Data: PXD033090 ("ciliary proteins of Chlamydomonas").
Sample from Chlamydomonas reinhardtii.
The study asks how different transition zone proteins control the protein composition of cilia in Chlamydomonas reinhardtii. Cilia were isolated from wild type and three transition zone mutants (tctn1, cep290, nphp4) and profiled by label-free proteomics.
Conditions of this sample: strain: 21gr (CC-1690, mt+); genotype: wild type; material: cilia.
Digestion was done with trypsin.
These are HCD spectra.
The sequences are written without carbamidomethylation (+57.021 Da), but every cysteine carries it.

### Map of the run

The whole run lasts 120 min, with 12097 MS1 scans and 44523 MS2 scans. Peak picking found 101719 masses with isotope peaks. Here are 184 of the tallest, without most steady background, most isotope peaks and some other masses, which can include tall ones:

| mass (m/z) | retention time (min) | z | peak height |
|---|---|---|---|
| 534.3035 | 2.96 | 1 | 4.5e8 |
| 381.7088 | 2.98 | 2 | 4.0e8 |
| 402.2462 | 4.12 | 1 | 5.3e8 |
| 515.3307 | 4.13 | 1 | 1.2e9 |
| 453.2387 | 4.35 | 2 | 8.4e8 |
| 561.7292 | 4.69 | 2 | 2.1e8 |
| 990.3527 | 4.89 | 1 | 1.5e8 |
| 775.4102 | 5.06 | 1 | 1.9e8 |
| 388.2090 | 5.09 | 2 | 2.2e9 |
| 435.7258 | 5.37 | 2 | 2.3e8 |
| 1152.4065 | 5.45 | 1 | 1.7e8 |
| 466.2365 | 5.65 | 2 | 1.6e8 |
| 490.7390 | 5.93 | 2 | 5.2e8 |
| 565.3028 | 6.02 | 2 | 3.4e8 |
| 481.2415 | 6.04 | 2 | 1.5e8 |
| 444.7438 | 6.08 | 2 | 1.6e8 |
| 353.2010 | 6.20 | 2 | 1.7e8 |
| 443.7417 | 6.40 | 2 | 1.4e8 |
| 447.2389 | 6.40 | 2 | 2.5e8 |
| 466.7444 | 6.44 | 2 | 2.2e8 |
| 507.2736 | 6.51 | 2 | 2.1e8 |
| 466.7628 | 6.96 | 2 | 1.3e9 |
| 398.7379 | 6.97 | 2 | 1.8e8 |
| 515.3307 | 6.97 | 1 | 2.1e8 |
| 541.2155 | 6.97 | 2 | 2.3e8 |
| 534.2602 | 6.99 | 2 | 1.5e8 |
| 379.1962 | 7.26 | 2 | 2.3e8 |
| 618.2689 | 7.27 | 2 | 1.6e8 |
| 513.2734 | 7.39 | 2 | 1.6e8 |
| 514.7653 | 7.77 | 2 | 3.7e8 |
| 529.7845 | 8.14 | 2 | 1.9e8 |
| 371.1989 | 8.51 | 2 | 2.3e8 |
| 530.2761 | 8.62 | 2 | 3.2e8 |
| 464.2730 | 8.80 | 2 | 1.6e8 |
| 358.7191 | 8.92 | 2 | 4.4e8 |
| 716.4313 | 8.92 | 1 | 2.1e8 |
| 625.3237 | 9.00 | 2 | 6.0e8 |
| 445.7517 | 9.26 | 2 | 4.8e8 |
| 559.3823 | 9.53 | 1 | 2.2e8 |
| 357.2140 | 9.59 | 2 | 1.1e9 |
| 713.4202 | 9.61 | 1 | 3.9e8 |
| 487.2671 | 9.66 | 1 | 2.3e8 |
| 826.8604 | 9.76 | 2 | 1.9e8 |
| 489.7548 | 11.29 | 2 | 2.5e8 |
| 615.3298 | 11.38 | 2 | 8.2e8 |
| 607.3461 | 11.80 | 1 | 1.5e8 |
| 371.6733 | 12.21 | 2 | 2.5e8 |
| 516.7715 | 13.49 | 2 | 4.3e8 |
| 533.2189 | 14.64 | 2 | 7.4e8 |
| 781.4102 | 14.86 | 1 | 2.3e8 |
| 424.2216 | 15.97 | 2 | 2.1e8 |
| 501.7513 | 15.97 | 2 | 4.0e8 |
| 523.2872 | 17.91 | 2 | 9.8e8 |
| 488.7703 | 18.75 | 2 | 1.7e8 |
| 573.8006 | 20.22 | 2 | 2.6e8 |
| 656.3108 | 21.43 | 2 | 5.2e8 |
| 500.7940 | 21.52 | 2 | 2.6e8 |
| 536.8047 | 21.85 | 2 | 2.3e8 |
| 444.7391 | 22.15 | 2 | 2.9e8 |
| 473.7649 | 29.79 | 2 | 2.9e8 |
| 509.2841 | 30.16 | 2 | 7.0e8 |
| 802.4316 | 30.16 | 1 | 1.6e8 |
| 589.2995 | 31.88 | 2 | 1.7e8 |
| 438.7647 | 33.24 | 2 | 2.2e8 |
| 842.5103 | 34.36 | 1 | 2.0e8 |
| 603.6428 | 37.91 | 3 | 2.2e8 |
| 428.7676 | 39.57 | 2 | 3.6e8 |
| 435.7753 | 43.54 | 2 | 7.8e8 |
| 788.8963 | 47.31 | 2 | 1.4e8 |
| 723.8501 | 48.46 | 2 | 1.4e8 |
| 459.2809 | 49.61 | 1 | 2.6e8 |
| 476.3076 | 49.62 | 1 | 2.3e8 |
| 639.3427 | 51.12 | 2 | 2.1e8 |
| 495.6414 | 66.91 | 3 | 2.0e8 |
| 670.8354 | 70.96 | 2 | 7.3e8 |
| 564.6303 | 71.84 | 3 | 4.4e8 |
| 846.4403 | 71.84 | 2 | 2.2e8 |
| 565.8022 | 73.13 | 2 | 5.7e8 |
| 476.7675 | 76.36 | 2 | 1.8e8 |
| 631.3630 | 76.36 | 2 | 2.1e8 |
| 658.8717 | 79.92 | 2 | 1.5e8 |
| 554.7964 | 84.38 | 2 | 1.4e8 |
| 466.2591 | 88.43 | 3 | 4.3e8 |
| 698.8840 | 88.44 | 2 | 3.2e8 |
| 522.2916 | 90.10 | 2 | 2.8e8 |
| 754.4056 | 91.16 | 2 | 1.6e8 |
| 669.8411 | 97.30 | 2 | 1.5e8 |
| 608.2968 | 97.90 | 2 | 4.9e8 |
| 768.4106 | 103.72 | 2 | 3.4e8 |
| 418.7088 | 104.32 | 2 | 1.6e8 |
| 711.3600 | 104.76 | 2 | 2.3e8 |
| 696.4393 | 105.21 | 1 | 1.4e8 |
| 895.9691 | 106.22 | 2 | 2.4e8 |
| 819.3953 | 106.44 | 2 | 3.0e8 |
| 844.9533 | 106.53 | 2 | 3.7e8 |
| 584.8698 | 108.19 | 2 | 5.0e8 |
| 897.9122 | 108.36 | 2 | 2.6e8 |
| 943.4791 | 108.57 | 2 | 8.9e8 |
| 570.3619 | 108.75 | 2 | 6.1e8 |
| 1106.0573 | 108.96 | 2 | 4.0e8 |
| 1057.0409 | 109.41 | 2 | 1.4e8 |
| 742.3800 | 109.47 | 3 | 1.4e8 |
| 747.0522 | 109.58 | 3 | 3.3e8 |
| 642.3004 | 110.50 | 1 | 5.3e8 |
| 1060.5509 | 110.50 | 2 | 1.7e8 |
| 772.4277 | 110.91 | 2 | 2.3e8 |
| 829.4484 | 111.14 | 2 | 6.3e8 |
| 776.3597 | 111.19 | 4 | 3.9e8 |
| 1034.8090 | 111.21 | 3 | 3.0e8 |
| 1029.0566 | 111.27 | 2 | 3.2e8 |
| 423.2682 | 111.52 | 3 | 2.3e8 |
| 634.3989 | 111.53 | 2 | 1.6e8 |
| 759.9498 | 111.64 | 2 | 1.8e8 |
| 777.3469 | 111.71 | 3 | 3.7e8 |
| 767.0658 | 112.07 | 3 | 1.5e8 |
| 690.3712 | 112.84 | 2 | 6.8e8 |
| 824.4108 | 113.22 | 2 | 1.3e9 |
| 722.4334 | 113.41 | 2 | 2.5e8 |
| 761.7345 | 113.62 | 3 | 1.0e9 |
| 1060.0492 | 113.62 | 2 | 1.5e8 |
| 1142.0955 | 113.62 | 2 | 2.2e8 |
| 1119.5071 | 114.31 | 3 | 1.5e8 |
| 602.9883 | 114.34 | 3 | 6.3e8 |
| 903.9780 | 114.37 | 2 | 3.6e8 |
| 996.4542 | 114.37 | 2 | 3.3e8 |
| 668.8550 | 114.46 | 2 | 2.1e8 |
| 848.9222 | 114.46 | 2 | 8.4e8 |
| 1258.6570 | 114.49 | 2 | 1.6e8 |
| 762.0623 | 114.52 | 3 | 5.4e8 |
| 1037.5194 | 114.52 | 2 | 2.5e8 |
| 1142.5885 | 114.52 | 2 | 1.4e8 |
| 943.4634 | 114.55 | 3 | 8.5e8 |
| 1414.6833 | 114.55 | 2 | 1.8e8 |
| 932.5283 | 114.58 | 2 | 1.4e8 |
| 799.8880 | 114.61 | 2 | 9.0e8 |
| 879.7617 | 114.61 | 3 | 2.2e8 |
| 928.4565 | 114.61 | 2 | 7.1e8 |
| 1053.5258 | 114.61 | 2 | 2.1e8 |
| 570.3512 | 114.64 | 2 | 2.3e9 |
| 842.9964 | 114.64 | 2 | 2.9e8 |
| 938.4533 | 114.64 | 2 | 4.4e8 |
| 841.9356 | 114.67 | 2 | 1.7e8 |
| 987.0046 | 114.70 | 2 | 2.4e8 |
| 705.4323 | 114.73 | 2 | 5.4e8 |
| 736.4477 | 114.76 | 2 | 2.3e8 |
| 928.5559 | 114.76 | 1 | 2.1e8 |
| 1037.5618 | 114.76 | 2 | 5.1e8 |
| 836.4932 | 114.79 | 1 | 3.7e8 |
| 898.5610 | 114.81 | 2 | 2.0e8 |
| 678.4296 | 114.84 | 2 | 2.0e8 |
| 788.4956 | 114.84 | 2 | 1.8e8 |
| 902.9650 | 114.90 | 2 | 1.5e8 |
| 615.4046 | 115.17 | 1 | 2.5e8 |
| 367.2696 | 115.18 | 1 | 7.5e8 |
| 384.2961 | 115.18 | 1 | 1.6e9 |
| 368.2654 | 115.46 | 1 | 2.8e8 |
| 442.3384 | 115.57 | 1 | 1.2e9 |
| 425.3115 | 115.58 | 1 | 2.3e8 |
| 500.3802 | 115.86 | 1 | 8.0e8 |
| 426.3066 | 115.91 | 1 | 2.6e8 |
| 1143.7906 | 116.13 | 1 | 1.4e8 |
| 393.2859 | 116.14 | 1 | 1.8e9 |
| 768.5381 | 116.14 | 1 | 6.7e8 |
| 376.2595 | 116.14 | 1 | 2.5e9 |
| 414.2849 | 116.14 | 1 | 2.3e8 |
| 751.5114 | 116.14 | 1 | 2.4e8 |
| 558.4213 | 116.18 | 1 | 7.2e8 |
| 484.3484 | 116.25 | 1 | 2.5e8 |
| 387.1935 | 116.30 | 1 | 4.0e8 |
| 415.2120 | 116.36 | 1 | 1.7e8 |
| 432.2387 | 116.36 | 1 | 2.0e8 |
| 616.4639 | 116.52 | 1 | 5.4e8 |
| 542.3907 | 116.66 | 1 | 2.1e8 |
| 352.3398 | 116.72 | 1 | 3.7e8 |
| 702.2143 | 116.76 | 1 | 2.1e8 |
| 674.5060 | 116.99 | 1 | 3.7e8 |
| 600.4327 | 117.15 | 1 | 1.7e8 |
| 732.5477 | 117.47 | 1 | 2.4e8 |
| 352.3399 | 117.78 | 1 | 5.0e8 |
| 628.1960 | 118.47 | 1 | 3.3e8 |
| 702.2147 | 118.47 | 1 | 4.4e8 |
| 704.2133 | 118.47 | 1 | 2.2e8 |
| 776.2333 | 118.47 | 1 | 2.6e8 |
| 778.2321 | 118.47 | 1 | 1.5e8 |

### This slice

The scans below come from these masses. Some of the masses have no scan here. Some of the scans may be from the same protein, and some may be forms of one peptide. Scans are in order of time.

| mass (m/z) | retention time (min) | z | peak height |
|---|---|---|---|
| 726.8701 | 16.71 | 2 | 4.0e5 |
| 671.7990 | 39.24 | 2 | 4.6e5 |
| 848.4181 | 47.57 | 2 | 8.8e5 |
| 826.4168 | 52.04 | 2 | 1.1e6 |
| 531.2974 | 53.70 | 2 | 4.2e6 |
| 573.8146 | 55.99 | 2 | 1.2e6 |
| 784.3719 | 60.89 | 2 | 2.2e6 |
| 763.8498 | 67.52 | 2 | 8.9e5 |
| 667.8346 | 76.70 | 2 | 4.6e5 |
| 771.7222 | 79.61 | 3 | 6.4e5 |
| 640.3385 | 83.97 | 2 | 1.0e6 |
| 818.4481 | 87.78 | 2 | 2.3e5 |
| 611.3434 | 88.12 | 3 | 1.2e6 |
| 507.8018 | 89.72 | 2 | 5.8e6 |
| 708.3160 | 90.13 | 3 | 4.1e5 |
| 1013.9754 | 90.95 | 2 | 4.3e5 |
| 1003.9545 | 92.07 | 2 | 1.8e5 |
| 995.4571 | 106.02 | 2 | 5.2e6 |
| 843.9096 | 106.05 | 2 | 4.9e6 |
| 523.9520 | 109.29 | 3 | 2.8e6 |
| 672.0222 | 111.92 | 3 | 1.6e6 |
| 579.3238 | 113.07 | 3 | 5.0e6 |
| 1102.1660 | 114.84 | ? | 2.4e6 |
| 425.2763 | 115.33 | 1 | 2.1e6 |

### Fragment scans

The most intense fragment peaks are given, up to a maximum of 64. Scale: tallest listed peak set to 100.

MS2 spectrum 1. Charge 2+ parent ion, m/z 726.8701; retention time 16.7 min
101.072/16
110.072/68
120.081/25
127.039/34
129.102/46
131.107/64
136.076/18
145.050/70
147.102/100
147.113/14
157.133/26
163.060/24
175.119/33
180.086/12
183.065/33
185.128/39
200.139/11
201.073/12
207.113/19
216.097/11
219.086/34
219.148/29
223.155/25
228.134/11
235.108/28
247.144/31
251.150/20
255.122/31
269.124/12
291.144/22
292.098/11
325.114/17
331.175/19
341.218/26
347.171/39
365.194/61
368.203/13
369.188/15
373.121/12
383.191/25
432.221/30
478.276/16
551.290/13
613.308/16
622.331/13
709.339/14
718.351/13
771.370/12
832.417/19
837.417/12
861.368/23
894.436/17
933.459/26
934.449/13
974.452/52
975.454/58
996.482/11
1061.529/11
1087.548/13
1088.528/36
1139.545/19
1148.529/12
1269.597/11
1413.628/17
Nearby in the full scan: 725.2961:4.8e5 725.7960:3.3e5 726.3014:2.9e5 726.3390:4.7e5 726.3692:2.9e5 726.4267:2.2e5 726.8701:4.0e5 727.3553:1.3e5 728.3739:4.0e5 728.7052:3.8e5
Top candidate: LNHIINEADQER picked at isotope +1 (high)
Peak identities: 110.072: immonium H; 365.194: b3; 975.454: y8 13C; 974.452: y8; 175.119: y1; 432.221: y3; 861.368: y7; 478.276: b4; 101.072: immonium Q; 1087.548: y9; 200.139: a2; 228.134: b2

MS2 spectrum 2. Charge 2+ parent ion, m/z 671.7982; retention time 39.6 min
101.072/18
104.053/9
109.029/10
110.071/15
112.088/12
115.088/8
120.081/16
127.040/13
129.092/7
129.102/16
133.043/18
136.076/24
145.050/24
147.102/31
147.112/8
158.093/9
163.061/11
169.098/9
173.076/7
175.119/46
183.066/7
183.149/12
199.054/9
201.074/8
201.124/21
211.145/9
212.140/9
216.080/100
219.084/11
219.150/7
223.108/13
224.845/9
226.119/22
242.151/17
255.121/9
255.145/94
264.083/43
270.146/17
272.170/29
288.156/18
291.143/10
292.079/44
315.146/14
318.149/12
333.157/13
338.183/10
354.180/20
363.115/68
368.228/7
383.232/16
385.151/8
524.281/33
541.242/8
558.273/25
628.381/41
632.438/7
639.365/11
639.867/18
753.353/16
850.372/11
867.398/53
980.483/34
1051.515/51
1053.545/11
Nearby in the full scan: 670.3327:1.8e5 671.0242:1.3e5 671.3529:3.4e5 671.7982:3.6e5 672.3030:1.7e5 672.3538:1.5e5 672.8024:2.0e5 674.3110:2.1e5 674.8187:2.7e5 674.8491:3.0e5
Top candidate: CMAINNDSVYR (high)
Peak identities: 363.115: b3; 867.398: y7; 1051.515: y9; 175.119: y1; 292.079: b2; 264.083: a2; 980.483: y8; 524.281: y4; 136.076: immonium Y; 133.043: a1; 753.353: y6; 112.088: immonium R-NH3; 850.372: y7-NH3; 338.183: y2; 158.093: y1-NH3; 104.053: immonium M

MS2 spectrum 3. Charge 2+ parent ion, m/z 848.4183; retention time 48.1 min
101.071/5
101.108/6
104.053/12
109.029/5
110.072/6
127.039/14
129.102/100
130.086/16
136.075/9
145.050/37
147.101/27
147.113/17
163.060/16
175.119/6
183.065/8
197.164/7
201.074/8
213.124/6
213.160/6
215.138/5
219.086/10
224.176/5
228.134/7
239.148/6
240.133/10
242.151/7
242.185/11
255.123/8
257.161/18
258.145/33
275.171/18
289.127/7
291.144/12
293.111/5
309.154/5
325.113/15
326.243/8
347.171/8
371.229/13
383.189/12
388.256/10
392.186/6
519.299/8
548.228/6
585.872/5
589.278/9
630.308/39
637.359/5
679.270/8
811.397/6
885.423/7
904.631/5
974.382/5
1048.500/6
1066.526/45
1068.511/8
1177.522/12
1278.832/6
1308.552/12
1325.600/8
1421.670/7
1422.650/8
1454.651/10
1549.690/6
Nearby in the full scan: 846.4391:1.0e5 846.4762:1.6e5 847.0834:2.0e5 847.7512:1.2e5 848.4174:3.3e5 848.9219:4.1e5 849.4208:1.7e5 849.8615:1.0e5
Top candidate: KLEGSDPGTYEMIQK (high)
Peak identities: 129.102: y1-H2O; 1066.526: y9; 630.308: b6; 258.145: y2-NH3; 257.161: y2-H2O; 275.171: y2; 147.113: y1; 130.086: y1-NH3; 371.229: b3; 1177.522: b11; 104.053: immonium M; 1308.552: b12; 242.185: b2; 1454.651: y13; 388.256: y3; 589.278: b11²⁺; 136.075: immonium Y; 519.299: y4; 1325.600: y12; 242.151: int. IQ; 1421.670: b13; 885.423: b9; 1549.690: b14; 101.108: a1; 811.397: y6; 1048.500: b10; 293.111: int. YE; 224.176: b2-H2O; 101.071: immonium Q

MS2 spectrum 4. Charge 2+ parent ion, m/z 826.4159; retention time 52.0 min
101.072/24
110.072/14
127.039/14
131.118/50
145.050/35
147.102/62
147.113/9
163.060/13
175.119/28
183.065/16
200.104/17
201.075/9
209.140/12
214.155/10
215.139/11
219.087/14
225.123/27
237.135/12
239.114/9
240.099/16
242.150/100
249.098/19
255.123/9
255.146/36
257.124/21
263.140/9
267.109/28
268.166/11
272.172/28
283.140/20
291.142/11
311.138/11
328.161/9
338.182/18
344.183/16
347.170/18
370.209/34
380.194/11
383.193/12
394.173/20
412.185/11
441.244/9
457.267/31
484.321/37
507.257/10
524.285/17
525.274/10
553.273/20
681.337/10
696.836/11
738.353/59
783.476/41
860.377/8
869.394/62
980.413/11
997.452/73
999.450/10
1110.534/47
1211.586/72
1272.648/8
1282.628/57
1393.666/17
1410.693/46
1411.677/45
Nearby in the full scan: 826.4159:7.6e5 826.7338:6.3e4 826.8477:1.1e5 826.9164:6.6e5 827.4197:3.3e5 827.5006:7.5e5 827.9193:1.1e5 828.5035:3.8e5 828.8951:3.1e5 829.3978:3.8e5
Top candidate: IQQATLQMGQSQYR (high)
Peak identities: 242.150: b2; 997.452: y8; 1211.586: y10; 869.394: y7; 738.353: y6; 1282.628: y11; 1110.534: y9; 370.209: b3; 175.119: y1; 225.123: b2-NH3; 101.072: immonium Q; 257.124: int. QQ; 553.273: y4; 338.182: y2; 1393.666: y12-NH3; 200.104: int. QA; 524.285: b5-H2O; 215.139: int. TL; 696.836: y12-H2O²⁺; 214.155: a2; 681.337: y5; 441.244: b4; 328.161: int. QQA

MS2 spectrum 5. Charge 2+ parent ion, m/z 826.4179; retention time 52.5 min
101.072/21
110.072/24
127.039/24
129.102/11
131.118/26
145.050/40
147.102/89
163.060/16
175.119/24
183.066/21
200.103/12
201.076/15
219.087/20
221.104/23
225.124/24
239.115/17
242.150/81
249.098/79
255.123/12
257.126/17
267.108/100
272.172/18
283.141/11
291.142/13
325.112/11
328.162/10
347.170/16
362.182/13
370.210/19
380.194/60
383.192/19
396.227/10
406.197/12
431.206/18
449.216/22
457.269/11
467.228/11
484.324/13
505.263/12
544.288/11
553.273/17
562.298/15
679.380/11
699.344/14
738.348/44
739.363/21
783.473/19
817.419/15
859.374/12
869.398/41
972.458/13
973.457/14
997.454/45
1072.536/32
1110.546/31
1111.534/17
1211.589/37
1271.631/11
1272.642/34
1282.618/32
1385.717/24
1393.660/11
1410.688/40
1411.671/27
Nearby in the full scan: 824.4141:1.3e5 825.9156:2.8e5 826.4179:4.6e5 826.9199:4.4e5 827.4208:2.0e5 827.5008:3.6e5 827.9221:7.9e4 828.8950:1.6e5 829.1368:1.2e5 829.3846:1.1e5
The same precursor as scan 4. The peaks in common include that scan's y1, y4, y6, y7, y8, y9, y10 and y11.
Top candidate: IQQATLQMGQSQYR (high)
Peak identities: 242.150: b2; 997.454: y8; 738.348: y6; 869.398: y7; 1410.688: y12; 1211.589: y10; 1282.618: y11; 1110.546: y9; 175.119: y1; 225.124: b2-NH3; 449.216: y3-NH3; 101.072: immonium Q; 370.210: b3; 553.273: y4; 817.419: p-H2O²⁺; 1393.660: y12-NH3; 328.162: int. QQA
Apparently also in the isolation window: EHLSIVICGHVDSGK, 2+, precursor 825.92. Ions: 267.108: b2; 380.194: b3; 406.197: y4; 467.228: b4; 505.263: y5; 679.380: b6; 699.344: y7; 859.374: y8; 972.458: y9

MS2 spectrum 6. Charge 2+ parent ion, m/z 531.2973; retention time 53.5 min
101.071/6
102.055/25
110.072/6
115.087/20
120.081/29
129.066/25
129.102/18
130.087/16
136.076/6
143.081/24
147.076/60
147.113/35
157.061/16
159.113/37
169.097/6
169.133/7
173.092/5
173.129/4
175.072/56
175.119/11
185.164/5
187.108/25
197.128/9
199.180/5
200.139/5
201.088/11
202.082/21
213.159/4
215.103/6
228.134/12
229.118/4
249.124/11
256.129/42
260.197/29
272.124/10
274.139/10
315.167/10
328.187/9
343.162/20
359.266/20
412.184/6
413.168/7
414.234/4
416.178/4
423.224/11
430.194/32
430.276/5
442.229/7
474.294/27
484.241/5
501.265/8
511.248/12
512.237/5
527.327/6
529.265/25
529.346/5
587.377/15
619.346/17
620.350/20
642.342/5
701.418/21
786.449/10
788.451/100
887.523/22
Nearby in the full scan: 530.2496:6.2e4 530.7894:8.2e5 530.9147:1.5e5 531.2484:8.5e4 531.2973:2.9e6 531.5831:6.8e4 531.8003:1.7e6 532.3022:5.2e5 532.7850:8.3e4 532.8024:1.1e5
Top candidate: SSVSNIDVLK (high)
Peak identities: 788.451: y7; 147.076: a2; 175.072: b2; 256.129: b3-H2O; 159.113: int. SV-CO; 147.113: y1; 430.194: int. SNID; 260.197: y2; 474.294: y4; 187.108: int. SV; 887.523: y8; 701.418: y6; 202.082: int. SN; 343.162: b4-H2O; 359.266: y3; 129.102: y1-H2O; 157.061: b2-H2O; 130.087: y1-NH3; 587.377: y5; 228.134: int. NI; 274.139: b3; 315.167: int. SNI; 328.187: int. IDV; 442.229: int. NIDV; 169.097: int. SV-H2O; 215.103: int. DV; 185.164: int. VL-CO; 200.139: int. NI-CO; 414.234: int. VSNI; 229.118: int. ID; 213.159: int. VL

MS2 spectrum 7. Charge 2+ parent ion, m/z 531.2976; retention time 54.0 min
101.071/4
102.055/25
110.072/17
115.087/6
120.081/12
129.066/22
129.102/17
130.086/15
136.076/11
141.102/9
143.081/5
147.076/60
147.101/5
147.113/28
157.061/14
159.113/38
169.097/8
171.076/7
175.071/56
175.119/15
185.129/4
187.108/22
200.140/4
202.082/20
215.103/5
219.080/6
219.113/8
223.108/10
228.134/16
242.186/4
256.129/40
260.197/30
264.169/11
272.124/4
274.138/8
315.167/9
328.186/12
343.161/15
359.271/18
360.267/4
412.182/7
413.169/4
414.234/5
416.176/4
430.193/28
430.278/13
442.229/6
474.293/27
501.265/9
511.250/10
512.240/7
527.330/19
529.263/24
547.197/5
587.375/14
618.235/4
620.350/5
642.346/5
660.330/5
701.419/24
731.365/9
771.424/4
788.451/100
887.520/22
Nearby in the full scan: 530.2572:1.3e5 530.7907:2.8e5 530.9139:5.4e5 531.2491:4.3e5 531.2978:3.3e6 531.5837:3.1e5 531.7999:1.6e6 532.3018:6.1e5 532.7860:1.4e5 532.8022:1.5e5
The same precursor as scan 6. Recurring here: scan 6's b3, y1, y2, y4, y5, y6, y7 and y8.
Top candidate: SSVSNIDVLK (high)
Peak identities: 788.451: y7; 147.076: a2; 175.071: b2; 256.129: b3-H2O; 159.113: int. SV-CO; 260.197: y2; 430.193: int. SNID; 147.113: y1; 474.293: y4; 701.419: y6; 187.108: int. SV; 887.520: y8; 202.082: int. SN; 129.102: y1-H2O; 228.134: int. NI; 343.161: b4-H2O; 130.086: y1-NH3; 587.375: y5; 157.061: b2-H2O; 328.186: int. IDV; 315.167: int. SNI; 169.097: int. SV-H2O; 274.138: b3; 442.229: int. NIDV; 215.103: int. DV; 414.234: int. VSNI; 200.140: int. NI-CO; 771.424: y7-NH3; 242.186: y2-H2O

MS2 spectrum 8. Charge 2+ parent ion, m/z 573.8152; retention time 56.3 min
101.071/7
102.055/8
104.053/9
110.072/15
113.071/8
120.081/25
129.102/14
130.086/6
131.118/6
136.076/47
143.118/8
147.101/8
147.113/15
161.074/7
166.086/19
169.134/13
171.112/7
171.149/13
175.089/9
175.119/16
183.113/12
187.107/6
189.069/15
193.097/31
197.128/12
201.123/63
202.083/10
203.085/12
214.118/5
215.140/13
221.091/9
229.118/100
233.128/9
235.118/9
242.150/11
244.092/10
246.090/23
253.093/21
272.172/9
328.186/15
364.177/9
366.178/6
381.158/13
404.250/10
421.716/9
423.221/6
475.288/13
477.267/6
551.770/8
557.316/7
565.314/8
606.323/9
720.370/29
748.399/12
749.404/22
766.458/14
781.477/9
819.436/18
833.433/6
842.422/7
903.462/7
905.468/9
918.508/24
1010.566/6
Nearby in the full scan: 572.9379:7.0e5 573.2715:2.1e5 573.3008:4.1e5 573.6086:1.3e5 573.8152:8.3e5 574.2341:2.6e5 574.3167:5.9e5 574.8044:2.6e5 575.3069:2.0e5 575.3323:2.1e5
Top candidate: VEVVNMAGTVK (high)
Peak identities: 229.118: b2; 201.123: a2; 720.370: y7; 918.508: y9; 819.436: y8; 147.113: y1; 328.186: b3; 129.102: y1-H2O; 475.288: y5; 404.250: y4; 104.053: immonium M; 606.323: y6; 102.055: immonium E; 130.086: y1-NH3

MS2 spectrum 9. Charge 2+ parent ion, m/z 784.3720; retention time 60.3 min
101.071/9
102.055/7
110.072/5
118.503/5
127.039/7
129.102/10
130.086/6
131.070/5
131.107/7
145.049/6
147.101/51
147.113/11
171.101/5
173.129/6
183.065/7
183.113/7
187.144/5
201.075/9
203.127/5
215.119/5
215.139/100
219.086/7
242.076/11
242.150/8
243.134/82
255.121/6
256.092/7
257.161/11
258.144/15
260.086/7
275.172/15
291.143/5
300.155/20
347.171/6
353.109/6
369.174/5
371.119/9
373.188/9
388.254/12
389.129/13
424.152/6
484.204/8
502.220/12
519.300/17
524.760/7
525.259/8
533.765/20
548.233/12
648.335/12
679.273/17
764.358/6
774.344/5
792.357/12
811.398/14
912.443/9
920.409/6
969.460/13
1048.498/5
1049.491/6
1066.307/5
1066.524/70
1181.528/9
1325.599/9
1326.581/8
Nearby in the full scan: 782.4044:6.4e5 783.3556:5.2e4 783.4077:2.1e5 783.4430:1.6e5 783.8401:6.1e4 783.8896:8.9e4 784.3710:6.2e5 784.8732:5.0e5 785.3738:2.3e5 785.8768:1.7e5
Relative to scan 3, the neutral mass is about 128.09 Da lighter. Recurring here: scan 3's y1, y2, y3, y4, y6, y9 and y12. Moved by the same mass: that scan's b3 to 243.134 (b2 here), b6 to 502.220 (b5 here), b10 to 920.409 (b9 here).
Top candidate: LEGSDPGTYEMIQK (high)
Peak identities: 215.139: a2; 243.134: b2; 1066.524: y9; 533.765: y9²⁺; 300.155: b3; 519.300: y4; 679.273: int. PGTYEM; 275.172: y2; 258.144: y2-NH3; 811.398: y6; 389.129: int. EGSD; 969.460: y8; 648.335: y5; 388.254: y3; 502.220: b5; 548.233: int. PGTYE; 257.161: y2-H2O; 242.076: int. GSD-H2O; 147.113: y1; 129.102: y1-H2O; 1181.528: y10; 101.071: immonium Q; 1325.599: y12; 912.443: y7; 373.188: int. MIQ; 484.204: b5-H2O; 525.259: y9-NH3²⁺; 242.150: int. IQ; 102.055: immonium E; 524.760: y9-H2O²⁺; 260.086: int. GSD; 920.409: b9; 130.086: y1-NH3; 1049.491: y9-NH3; 424.152: int. YEM; 369.174: b4-H2O; 1048.498: y9-H2O

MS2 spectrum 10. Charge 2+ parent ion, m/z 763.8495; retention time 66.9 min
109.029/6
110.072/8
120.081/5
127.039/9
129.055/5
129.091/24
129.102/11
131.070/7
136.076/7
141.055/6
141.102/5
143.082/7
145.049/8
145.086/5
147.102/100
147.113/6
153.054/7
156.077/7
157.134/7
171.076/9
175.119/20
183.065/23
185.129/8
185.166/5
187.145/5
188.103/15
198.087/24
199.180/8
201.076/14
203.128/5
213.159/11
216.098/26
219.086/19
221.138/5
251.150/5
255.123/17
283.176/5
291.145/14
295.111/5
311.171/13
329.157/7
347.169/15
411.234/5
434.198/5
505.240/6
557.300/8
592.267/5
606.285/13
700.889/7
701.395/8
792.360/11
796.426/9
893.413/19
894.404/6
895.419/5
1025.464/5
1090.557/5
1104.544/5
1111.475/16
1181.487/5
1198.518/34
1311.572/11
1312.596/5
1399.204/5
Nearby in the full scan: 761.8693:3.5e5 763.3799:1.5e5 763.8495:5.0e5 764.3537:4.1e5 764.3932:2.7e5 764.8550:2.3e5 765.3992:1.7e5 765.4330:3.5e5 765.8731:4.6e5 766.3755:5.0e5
Top candidate: NTISSMTWTASGDR (high)
Peak identities: 1198.518: y11; 216.098: b2; 198.087: b2-H2O; 175.119: y1; 893.413: y8; 1111.475: y10; 347.169: y3; 188.103: a2; 311.171: b3-H2O; 606.285: y6; 792.360: y7; 329.157: y3-H2O; 505.240: y5; 434.198: y4; 1181.487: y11-NH3

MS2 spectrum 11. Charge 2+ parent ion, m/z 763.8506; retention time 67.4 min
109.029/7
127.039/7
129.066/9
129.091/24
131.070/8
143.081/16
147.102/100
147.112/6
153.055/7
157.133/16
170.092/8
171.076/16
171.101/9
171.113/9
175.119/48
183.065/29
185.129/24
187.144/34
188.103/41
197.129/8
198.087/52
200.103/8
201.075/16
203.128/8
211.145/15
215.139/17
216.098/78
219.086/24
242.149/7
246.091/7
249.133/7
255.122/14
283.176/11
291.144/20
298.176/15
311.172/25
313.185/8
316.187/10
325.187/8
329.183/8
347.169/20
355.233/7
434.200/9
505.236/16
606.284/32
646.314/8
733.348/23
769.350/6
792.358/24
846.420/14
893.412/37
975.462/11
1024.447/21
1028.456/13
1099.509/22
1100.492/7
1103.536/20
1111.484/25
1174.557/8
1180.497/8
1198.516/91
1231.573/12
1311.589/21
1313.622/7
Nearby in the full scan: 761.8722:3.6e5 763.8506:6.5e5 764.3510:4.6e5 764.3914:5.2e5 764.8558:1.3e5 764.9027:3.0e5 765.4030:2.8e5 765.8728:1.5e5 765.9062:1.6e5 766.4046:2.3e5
The same precursor as scan 10. The peaks in common include scan 10's y3, y4, y5, y6, y7, y8, y10 and y11.
Top candidate: NTISSMTWTASGDR (high)
Peak identities: 1198.516: y11; 216.098: b2; 198.087: b2-H2O; 175.119: y1; 188.103: a2; 893.412: y8; 187.144: int. TI-CO; 606.284: y6; 1111.484: y10; 311.172: b3-H2O; 792.358: y7; 1024.447: y9; 1311.589: y12; 347.169: y3; 215.139: int. TI; 505.236: y5; 434.200: y4; 1180.497: y11-H2O; 197.129: int. TI-H2O; 329.183: b3

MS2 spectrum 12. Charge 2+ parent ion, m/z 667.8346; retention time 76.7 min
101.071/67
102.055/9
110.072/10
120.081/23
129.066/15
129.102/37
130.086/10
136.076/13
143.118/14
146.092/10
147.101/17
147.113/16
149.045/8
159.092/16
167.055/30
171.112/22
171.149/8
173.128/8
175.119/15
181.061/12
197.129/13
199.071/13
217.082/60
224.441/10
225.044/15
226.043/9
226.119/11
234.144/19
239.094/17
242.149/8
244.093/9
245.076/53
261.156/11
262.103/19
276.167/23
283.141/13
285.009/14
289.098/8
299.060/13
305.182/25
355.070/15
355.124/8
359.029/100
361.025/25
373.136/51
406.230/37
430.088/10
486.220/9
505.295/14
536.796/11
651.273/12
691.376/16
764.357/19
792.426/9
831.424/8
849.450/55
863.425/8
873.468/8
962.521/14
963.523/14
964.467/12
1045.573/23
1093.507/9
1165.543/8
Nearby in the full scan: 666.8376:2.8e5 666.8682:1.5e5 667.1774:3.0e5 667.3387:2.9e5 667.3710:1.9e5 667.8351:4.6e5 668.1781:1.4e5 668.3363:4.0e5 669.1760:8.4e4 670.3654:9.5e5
Top candidate: DEQLGTWVTASK (high)
Peak identities: 101.071: immonium Q; 217.082: a2; 849.450: y8; 245.076: b2; 373.136: b3; 406.230: y4; 129.102: y1-H2O; 305.182: y3; 234.144: y2; 159.092: immonium W; 147.113: y1; 691.376: y6; 963.523: y9 13C; 505.295: y5; 962.521: y9; 536.796: y10-H2O²⁺; 130.086: y1-NH3; 486.220: b4; 792.426: y7; 102.055: immonium E; 355.124: b3-H2O

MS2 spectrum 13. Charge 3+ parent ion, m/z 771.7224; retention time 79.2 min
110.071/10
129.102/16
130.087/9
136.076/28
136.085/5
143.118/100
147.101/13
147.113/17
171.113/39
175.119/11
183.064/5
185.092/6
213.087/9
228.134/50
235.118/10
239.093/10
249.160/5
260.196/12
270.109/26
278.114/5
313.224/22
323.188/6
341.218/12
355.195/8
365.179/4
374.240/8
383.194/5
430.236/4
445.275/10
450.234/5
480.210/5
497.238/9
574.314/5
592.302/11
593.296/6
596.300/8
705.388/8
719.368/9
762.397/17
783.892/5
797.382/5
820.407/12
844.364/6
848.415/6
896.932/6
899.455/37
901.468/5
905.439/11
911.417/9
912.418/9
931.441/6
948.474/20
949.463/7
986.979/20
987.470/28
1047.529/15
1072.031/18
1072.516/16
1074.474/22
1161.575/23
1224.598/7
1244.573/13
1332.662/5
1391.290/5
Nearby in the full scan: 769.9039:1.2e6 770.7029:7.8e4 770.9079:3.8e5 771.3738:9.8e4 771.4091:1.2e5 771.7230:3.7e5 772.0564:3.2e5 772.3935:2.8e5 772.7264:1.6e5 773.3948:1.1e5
Top candidate: AVGIYNEEGRPLDPNNEANIK (high)
Peak identities: 143.118: a2; 228.134: b3; 171.113: b2; 899.455: y8; 136.076: immonium Y; 313.224: a4; 986.979: y17²⁺; 1072.031: y19²⁺; 147.113: y1; 1072.516: b10-NH3; 129.102: y1-H2O; 341.218: b4; 260.196: y2; 905.439: y16²⁺; 445.275: y4; 213.087: int. DP; 719.368: y13²⁺; 130.087: y1-NH3; 374.240: y3; 185.092: int. DP-CO; 848.415: y15²⁺; 896.932: y16-NH3²⁺; 278.114: int. YN; 574.314: y5; 450.234: y8²⁺; 783.892: y14²⁺

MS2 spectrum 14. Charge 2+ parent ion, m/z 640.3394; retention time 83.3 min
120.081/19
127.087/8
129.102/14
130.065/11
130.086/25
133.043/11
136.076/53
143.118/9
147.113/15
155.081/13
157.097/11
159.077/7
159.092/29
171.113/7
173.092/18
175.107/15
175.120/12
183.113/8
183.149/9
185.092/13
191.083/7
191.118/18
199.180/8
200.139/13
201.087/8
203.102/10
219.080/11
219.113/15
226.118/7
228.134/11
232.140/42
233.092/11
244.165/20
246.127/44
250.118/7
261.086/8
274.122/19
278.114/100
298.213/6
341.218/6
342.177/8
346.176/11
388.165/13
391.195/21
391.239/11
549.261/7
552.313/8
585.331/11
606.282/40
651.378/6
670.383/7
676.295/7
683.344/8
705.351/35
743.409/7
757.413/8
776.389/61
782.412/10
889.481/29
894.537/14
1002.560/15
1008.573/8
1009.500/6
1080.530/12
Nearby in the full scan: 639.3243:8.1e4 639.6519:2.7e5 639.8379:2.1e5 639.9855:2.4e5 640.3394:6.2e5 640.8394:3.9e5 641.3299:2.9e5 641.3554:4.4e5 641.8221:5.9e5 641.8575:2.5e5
Top candidate: YNLLAVGTTDGR (high)
Peak identities: 278.114: b2; 776.389: y8; 136.076: immonium Y; 232.140: y2; 606.282: y6; 705.351: y7; 889.481: y9; 391.195: b3; 1002.560: y10; 175.107: int. TT-CO; 129.102: int. VG-CO; 200.139: int. NL-CO; 185.092: int. TT-H2O; 175.120: y1; 228.134: int. NL; 157.097: int. VG; 203.102: int. TT; 143.118: int. AV-CO; 261.086: b2-NH3; 250.118: a2; 171.113: int. AV; 549.261: y5; 159.077: int. GT; 341.218: int. NLL; 298.213: int. LLA

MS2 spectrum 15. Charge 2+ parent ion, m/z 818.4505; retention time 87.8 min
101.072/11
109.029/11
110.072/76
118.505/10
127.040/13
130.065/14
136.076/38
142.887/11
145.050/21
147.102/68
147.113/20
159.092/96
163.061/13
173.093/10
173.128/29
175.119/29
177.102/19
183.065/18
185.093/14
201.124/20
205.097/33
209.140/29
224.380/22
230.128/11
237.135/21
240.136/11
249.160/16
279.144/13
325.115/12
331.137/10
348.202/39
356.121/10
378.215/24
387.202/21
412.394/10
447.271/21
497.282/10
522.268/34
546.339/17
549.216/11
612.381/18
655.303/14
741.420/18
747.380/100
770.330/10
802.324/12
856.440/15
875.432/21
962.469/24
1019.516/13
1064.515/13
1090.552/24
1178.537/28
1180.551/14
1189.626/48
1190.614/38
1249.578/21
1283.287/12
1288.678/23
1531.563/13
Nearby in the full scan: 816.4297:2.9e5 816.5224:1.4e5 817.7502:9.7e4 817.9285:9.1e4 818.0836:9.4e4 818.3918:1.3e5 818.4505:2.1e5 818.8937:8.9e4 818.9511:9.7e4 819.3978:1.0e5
Top candidate: PIHVVAYDEPGAVIR (high)
Peak identities: 110.072: immonium H; 1189.626: y11; 348.202: b3; 136.076: immonium Y; 175.119: y1; 1090.552: y10; 1288.678: y12; 447.271: b4; 741.420: y7; 612.381: y6; 546.339: b5; 1019.516: y9

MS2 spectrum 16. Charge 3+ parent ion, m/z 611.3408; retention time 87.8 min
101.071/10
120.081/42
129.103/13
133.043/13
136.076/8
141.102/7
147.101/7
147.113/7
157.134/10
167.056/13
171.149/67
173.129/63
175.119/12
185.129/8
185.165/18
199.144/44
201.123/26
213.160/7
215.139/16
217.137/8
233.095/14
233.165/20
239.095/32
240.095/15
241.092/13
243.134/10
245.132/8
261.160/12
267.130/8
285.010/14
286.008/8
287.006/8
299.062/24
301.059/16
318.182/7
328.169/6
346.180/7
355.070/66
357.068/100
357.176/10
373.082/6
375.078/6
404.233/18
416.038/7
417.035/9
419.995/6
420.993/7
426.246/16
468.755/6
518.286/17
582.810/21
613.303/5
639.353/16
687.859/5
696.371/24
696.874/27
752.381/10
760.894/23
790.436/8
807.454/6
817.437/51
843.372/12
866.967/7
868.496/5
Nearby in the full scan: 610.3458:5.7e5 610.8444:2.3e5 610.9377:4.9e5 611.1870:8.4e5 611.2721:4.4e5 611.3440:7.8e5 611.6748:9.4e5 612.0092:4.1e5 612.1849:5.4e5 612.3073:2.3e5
Top candidate: VVLENLEVEPQRPPGR (high)
Peak identities: 171.149: a2; 817.437: y14²⁺; 199.144: b2; 696.874: y12²⁺ 13C; 696.371: y12²⁺; 760.894: y13²⁺; 582.810: y10²⁺; 404.233: y7²⁺; 518.286: y9²⁺; 639.353: y11²⁺; 426.246: y4; 175.119: y1; 357.176: int. LEN; 752.381: y13-NH3²⁺; 101.071: immonium Q; 790.436: y7-NH3; 866.967: y15²⁺; 807.454: y7; 468.755: y8²⁺; 687.859: y12-NH3²⁺

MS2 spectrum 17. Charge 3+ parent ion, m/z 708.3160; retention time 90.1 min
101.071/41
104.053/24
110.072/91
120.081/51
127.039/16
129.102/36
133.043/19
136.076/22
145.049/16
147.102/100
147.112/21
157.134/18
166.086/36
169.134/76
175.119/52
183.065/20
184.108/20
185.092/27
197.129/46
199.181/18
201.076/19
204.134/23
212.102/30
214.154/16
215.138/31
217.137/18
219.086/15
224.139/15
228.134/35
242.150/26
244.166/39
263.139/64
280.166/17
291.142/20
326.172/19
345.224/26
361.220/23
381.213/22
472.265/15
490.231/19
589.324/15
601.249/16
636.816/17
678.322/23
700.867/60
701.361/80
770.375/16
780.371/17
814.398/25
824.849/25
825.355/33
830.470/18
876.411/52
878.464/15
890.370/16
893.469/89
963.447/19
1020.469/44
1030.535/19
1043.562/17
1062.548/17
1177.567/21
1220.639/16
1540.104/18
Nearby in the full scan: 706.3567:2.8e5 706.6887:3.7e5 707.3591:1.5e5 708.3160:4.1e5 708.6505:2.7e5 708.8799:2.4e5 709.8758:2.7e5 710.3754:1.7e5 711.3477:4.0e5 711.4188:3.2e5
Top candidate: QTLMFDDNHGSPTSMDVAR picked at isotope +1 (fairly high)
Peak identities: 110.072: immonium H; 175.119: y1; 876.411: y8; 120.081: immonium F; 1020.469: y10; 101.071: a1; 825.355: y15²⁺ 13C; 212.102: b2-H2O; 345.224: y3; 824.849: y15²⁺; 104.053: immonium M; 678.322: y6; 963.447: y9; 326.172: b3-NH3; 890.370: y16²⁺

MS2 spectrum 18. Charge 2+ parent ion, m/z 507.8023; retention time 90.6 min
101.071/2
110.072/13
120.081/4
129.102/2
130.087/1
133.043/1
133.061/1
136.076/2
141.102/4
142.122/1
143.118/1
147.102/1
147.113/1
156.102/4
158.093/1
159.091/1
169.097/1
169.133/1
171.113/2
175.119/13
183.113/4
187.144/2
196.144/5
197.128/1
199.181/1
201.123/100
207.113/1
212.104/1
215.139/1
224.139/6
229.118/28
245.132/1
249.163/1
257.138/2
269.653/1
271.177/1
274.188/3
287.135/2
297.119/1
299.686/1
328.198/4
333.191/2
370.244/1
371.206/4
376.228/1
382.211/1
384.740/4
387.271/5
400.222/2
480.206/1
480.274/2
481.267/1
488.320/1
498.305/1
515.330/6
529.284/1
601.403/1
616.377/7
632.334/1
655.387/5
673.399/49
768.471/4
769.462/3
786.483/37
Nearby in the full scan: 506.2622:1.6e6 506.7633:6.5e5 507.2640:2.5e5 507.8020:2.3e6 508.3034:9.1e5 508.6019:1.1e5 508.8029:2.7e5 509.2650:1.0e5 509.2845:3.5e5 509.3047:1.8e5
Top candidate: DILGTQLVR (high)
Peak identities: 201.123: a2; 673.399: y6; 786.483: y7; 229.118: b2; 175.119: y1; 616.377: y5; 515.330: y4; 387.271: y3; 655.387: y6-H2O; 328.198: y6-H2O²⁺; 384.740: y7-H2O²⁺; 768.471: y7-H2O; 769.462: y7-NH3; 274.188: y2; 287.135: int. GTQ; 400.222: int. LGTQ; 171.113: int. LG; 101.071: immonium Q; 143.118: int. LG-CO; 158.093: y1-NH3; 299.686: y5-H2O²⁺; 498.305: y4-NH3; 370.244: y3-NH3

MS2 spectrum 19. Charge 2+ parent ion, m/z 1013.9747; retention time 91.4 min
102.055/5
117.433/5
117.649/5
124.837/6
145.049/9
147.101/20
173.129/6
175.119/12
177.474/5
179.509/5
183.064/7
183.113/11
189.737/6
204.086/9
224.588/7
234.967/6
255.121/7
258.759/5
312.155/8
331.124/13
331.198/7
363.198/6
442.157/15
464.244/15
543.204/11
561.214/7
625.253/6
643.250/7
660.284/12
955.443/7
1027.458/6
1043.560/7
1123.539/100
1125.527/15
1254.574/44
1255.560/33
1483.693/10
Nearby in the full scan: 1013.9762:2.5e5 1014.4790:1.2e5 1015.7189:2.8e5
Top candidate: VTETNDIMPASQFETTSR (fairly high)
Peak identities: 1123.539: y10; 1254.574: y11; 464.244: y4; 331.124: int. TND; 175.119: y1; 660.284: b6; 183.113: b2-H2O; 312.155: b3-H2O; 955.443: y8; 643.250: b6-NH3; 173.129: a2; 363.198: y3; 102.055: immonium E

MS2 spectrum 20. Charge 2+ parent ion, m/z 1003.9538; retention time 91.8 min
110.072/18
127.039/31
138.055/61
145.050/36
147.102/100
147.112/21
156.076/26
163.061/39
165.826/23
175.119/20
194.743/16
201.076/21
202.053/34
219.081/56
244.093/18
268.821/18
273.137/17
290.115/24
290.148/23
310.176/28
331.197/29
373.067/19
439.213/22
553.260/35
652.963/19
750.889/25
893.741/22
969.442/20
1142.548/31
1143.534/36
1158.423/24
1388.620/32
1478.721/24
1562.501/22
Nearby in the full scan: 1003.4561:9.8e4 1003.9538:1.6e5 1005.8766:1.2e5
Top candidate: AM[Oxidation]ASELN[Deamidated]MYQAQVNEYK (very low); alternatively AM[Oxidation]ASELNMYQAQVNEYK picked at isotope +1 (very low); alternatively AM[Oxidation]ASELNMYQ[Deamidated]AQVNEYK (very low); alternatively AM[Oxidation]ASELNMYQAQ[Deamidated]VNEYK (very low)
The 1 Da shift has two readings: isotope or deamidation.
Peak identities for the first candidate: 219.081: b2; 553.260: y4; 1388.620: y11; 1142.548: y9; 310.176: y2; 290.115: b3; 439.213: y3; 147.112: y1

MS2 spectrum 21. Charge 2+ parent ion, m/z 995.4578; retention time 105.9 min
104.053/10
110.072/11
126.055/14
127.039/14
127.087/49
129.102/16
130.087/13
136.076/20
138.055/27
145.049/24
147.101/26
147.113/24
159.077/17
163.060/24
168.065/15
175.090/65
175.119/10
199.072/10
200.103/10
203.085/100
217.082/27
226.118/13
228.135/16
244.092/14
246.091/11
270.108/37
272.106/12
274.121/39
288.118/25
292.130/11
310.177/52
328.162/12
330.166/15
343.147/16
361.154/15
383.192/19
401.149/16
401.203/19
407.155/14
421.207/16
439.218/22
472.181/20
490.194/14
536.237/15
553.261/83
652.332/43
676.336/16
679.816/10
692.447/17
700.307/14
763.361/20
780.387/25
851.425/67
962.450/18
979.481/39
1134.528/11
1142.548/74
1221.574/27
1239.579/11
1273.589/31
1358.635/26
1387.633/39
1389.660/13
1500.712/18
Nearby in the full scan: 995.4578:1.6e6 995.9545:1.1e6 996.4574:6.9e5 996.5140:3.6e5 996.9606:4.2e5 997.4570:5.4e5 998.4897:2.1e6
Top candidate: AMASELNMYQAQVNEYK (high)
Peak identities: 203.085: b2; 553.261: y4; 1142.548: y9; 851.425: y7; 175.090: a2; 310.177: y2; 652.332: y5; 979.481: y8; 1387.633: y11; 274.121: b3; 270.108: int. ASE-H2O; 1273.589: y10; 217.082: int. SE; 780.387: y6; 288.118: int. ASE; 147.113: y1; 439.218: y3; 763.361: y6-NH3; 472.181: b5-H2O; 136.076: immonium Y; 401.203: int. ASEL; 962.450: y8-NH3; 1500.712: y12; 159.077: int. AS; 228.135: int. LN; 129.102: y1-H2O; 343.147: b4-H2O; 421.207: y3-H2O; 330.166: int. SEL; 361.154: b4; 536.237: y4-NH3; 244.092: int. NE; 490.194: b5; 407.155: int. NEY; 130.087: y1-NH3; 328.162: int. QAQ; 246.091: int. NM; 292.130: int. YQ; 104.053: immonium M; 199.072: int. SE-H2O; 200.103: int. QA

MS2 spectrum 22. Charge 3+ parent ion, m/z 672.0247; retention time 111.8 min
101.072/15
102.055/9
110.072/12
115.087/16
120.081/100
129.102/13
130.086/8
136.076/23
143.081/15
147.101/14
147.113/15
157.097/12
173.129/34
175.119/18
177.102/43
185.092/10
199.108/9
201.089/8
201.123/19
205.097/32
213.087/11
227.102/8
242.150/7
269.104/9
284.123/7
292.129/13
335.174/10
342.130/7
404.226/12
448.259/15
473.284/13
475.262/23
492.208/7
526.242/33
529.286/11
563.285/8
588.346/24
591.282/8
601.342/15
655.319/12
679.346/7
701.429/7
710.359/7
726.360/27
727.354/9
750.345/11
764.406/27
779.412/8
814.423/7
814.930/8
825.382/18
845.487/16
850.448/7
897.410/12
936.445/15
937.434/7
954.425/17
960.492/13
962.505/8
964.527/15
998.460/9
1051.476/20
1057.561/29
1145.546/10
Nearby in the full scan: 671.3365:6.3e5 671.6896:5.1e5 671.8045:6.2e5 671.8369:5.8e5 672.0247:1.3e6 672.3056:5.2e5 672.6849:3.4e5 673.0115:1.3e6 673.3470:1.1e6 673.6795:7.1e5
Top candidate: QPGPEVAEQLSIYQANLR picked at isotope +1 (fairly high)
Peak identities: 764.406: y6; 136.076: immonium Y; 175.119: y1; 601.342: y5; 964.527: y8; 936.445: b9; 101.072: a1; 473.284: y4; 102.055: immonium E; 591.282: b6-NH3; 679.346: b7; 492.208: b5-NH3

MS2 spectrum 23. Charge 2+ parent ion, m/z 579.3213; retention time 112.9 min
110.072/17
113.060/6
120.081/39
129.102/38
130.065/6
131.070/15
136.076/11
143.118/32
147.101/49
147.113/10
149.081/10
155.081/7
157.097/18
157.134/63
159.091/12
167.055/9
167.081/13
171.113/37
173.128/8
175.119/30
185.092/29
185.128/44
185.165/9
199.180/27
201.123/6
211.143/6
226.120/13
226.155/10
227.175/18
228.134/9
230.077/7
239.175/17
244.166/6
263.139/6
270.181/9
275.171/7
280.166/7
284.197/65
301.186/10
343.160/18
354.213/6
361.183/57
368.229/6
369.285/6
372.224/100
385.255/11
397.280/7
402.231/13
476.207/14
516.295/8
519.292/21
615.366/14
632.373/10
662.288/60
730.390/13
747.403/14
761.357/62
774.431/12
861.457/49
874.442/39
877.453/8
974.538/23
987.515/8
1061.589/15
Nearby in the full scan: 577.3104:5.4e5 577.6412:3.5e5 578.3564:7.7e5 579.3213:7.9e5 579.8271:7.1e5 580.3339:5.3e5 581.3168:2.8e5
Top candidate: GLLLVWDGER (high)
Peak identities: 284.197: b3; 761.357: y6; 662.288: y5; 361.183: y3; 874.442: y7; 171.113: b2; 143.118: a2; 175.119: y1; 476.207: y4; 159.091: immonium W; 397.280: b4; 369.285: a4

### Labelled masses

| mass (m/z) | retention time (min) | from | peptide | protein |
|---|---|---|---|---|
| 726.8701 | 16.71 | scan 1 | LNHIINEADQER picked at isotope +1 | CFAP58 |
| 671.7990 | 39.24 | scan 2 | CMAINNDSVYR | Uncharacterized protein (A0A2K3DGM1) |
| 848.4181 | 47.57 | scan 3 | KLEGSDPGTYEMIQK | CFAP58 |
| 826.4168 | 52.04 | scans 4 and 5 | IQQATLQMGQSQYR | CFAP58 |
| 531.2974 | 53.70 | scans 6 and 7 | SSVSNIDVLK | CFAP58 |
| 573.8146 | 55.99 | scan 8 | VEVVNMAGTVK | Uncharacterized protein (A0A2K3DGM1) |
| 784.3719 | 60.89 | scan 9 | LEGSDPGTYEMIQK | CFAP58 |
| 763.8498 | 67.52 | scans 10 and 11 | NTISSMTWTASGDR | Uncharacterized protein (A0A2K3DGM1) |
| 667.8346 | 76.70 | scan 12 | DEQLGTWVTASK | Uncharacterized protein (A0A2K3DGM1) |
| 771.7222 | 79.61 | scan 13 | AVGIYNEEGRPLDPNNEANIK | Uncharacterized protein (A0A2K3DGM1) |
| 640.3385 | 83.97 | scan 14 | YNLLAVGTTDGR | Uncharacterized protein (A0A2K3DGM1) |
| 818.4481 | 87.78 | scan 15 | PIHVVAYDEPGAVIR | Uncharacterized protein (A0A2K3DGM1) |
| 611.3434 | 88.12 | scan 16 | VVLENLEVEPQRPPGR | Uncharacterized protein (A0A2K3DGM1) |
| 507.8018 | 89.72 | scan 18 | DILGTQLVR | CFAP58 |
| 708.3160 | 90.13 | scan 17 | QTLMFDDNHGSPTSMDVAR picked at isotope +1 | Uncharacterized protein (A0A2K3DGM1) |
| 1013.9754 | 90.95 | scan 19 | VTETNDIMPASQFETTSR | Uncharacterized protein (A0A2K3DGM1) |
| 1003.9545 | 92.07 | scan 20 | AM[Oxidation]ASELN[Deamidated]MYQAQVNEYK (uncertain) | CFAP58 |
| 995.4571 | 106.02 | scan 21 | AMASELNMYQAQVNEYK | CFAP58 |
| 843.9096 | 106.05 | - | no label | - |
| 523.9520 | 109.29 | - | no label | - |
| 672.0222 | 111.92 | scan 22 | QPGPEVAEQLSIYQANLR picked at isotope +1 | CFAP58 |
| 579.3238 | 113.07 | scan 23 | GLLLVWDGER | Uncharacterized protein (A0A2K3DGM1) |
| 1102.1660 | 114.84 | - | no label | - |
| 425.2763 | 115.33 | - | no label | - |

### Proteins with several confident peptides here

- Scans 1, 3, 4, 5, 6, 7, 9, 18, 20, 21 and 22: 8 peptides of Cilia- and flagella-associated protein 58 (CFAP58, A8HUA1). These scans cover residues 574-585, 600-608, 622-635, 660-669, 704-718, 757-774 and 782-798 of its 863 residues.
- Scans 2, 8, 10, 11, 12, 13, 14, 15, 16, 17, 19 and 23: 11 peptides of Uncharacterized protein (CHLRE_08g362650v5, A0A2K3DGM1). These scans cover residues 37-57, 104-117, 138-152, 230-241, 309-320, 401-416, 432-441, 447-475 and 481-510 of its 1409 residues.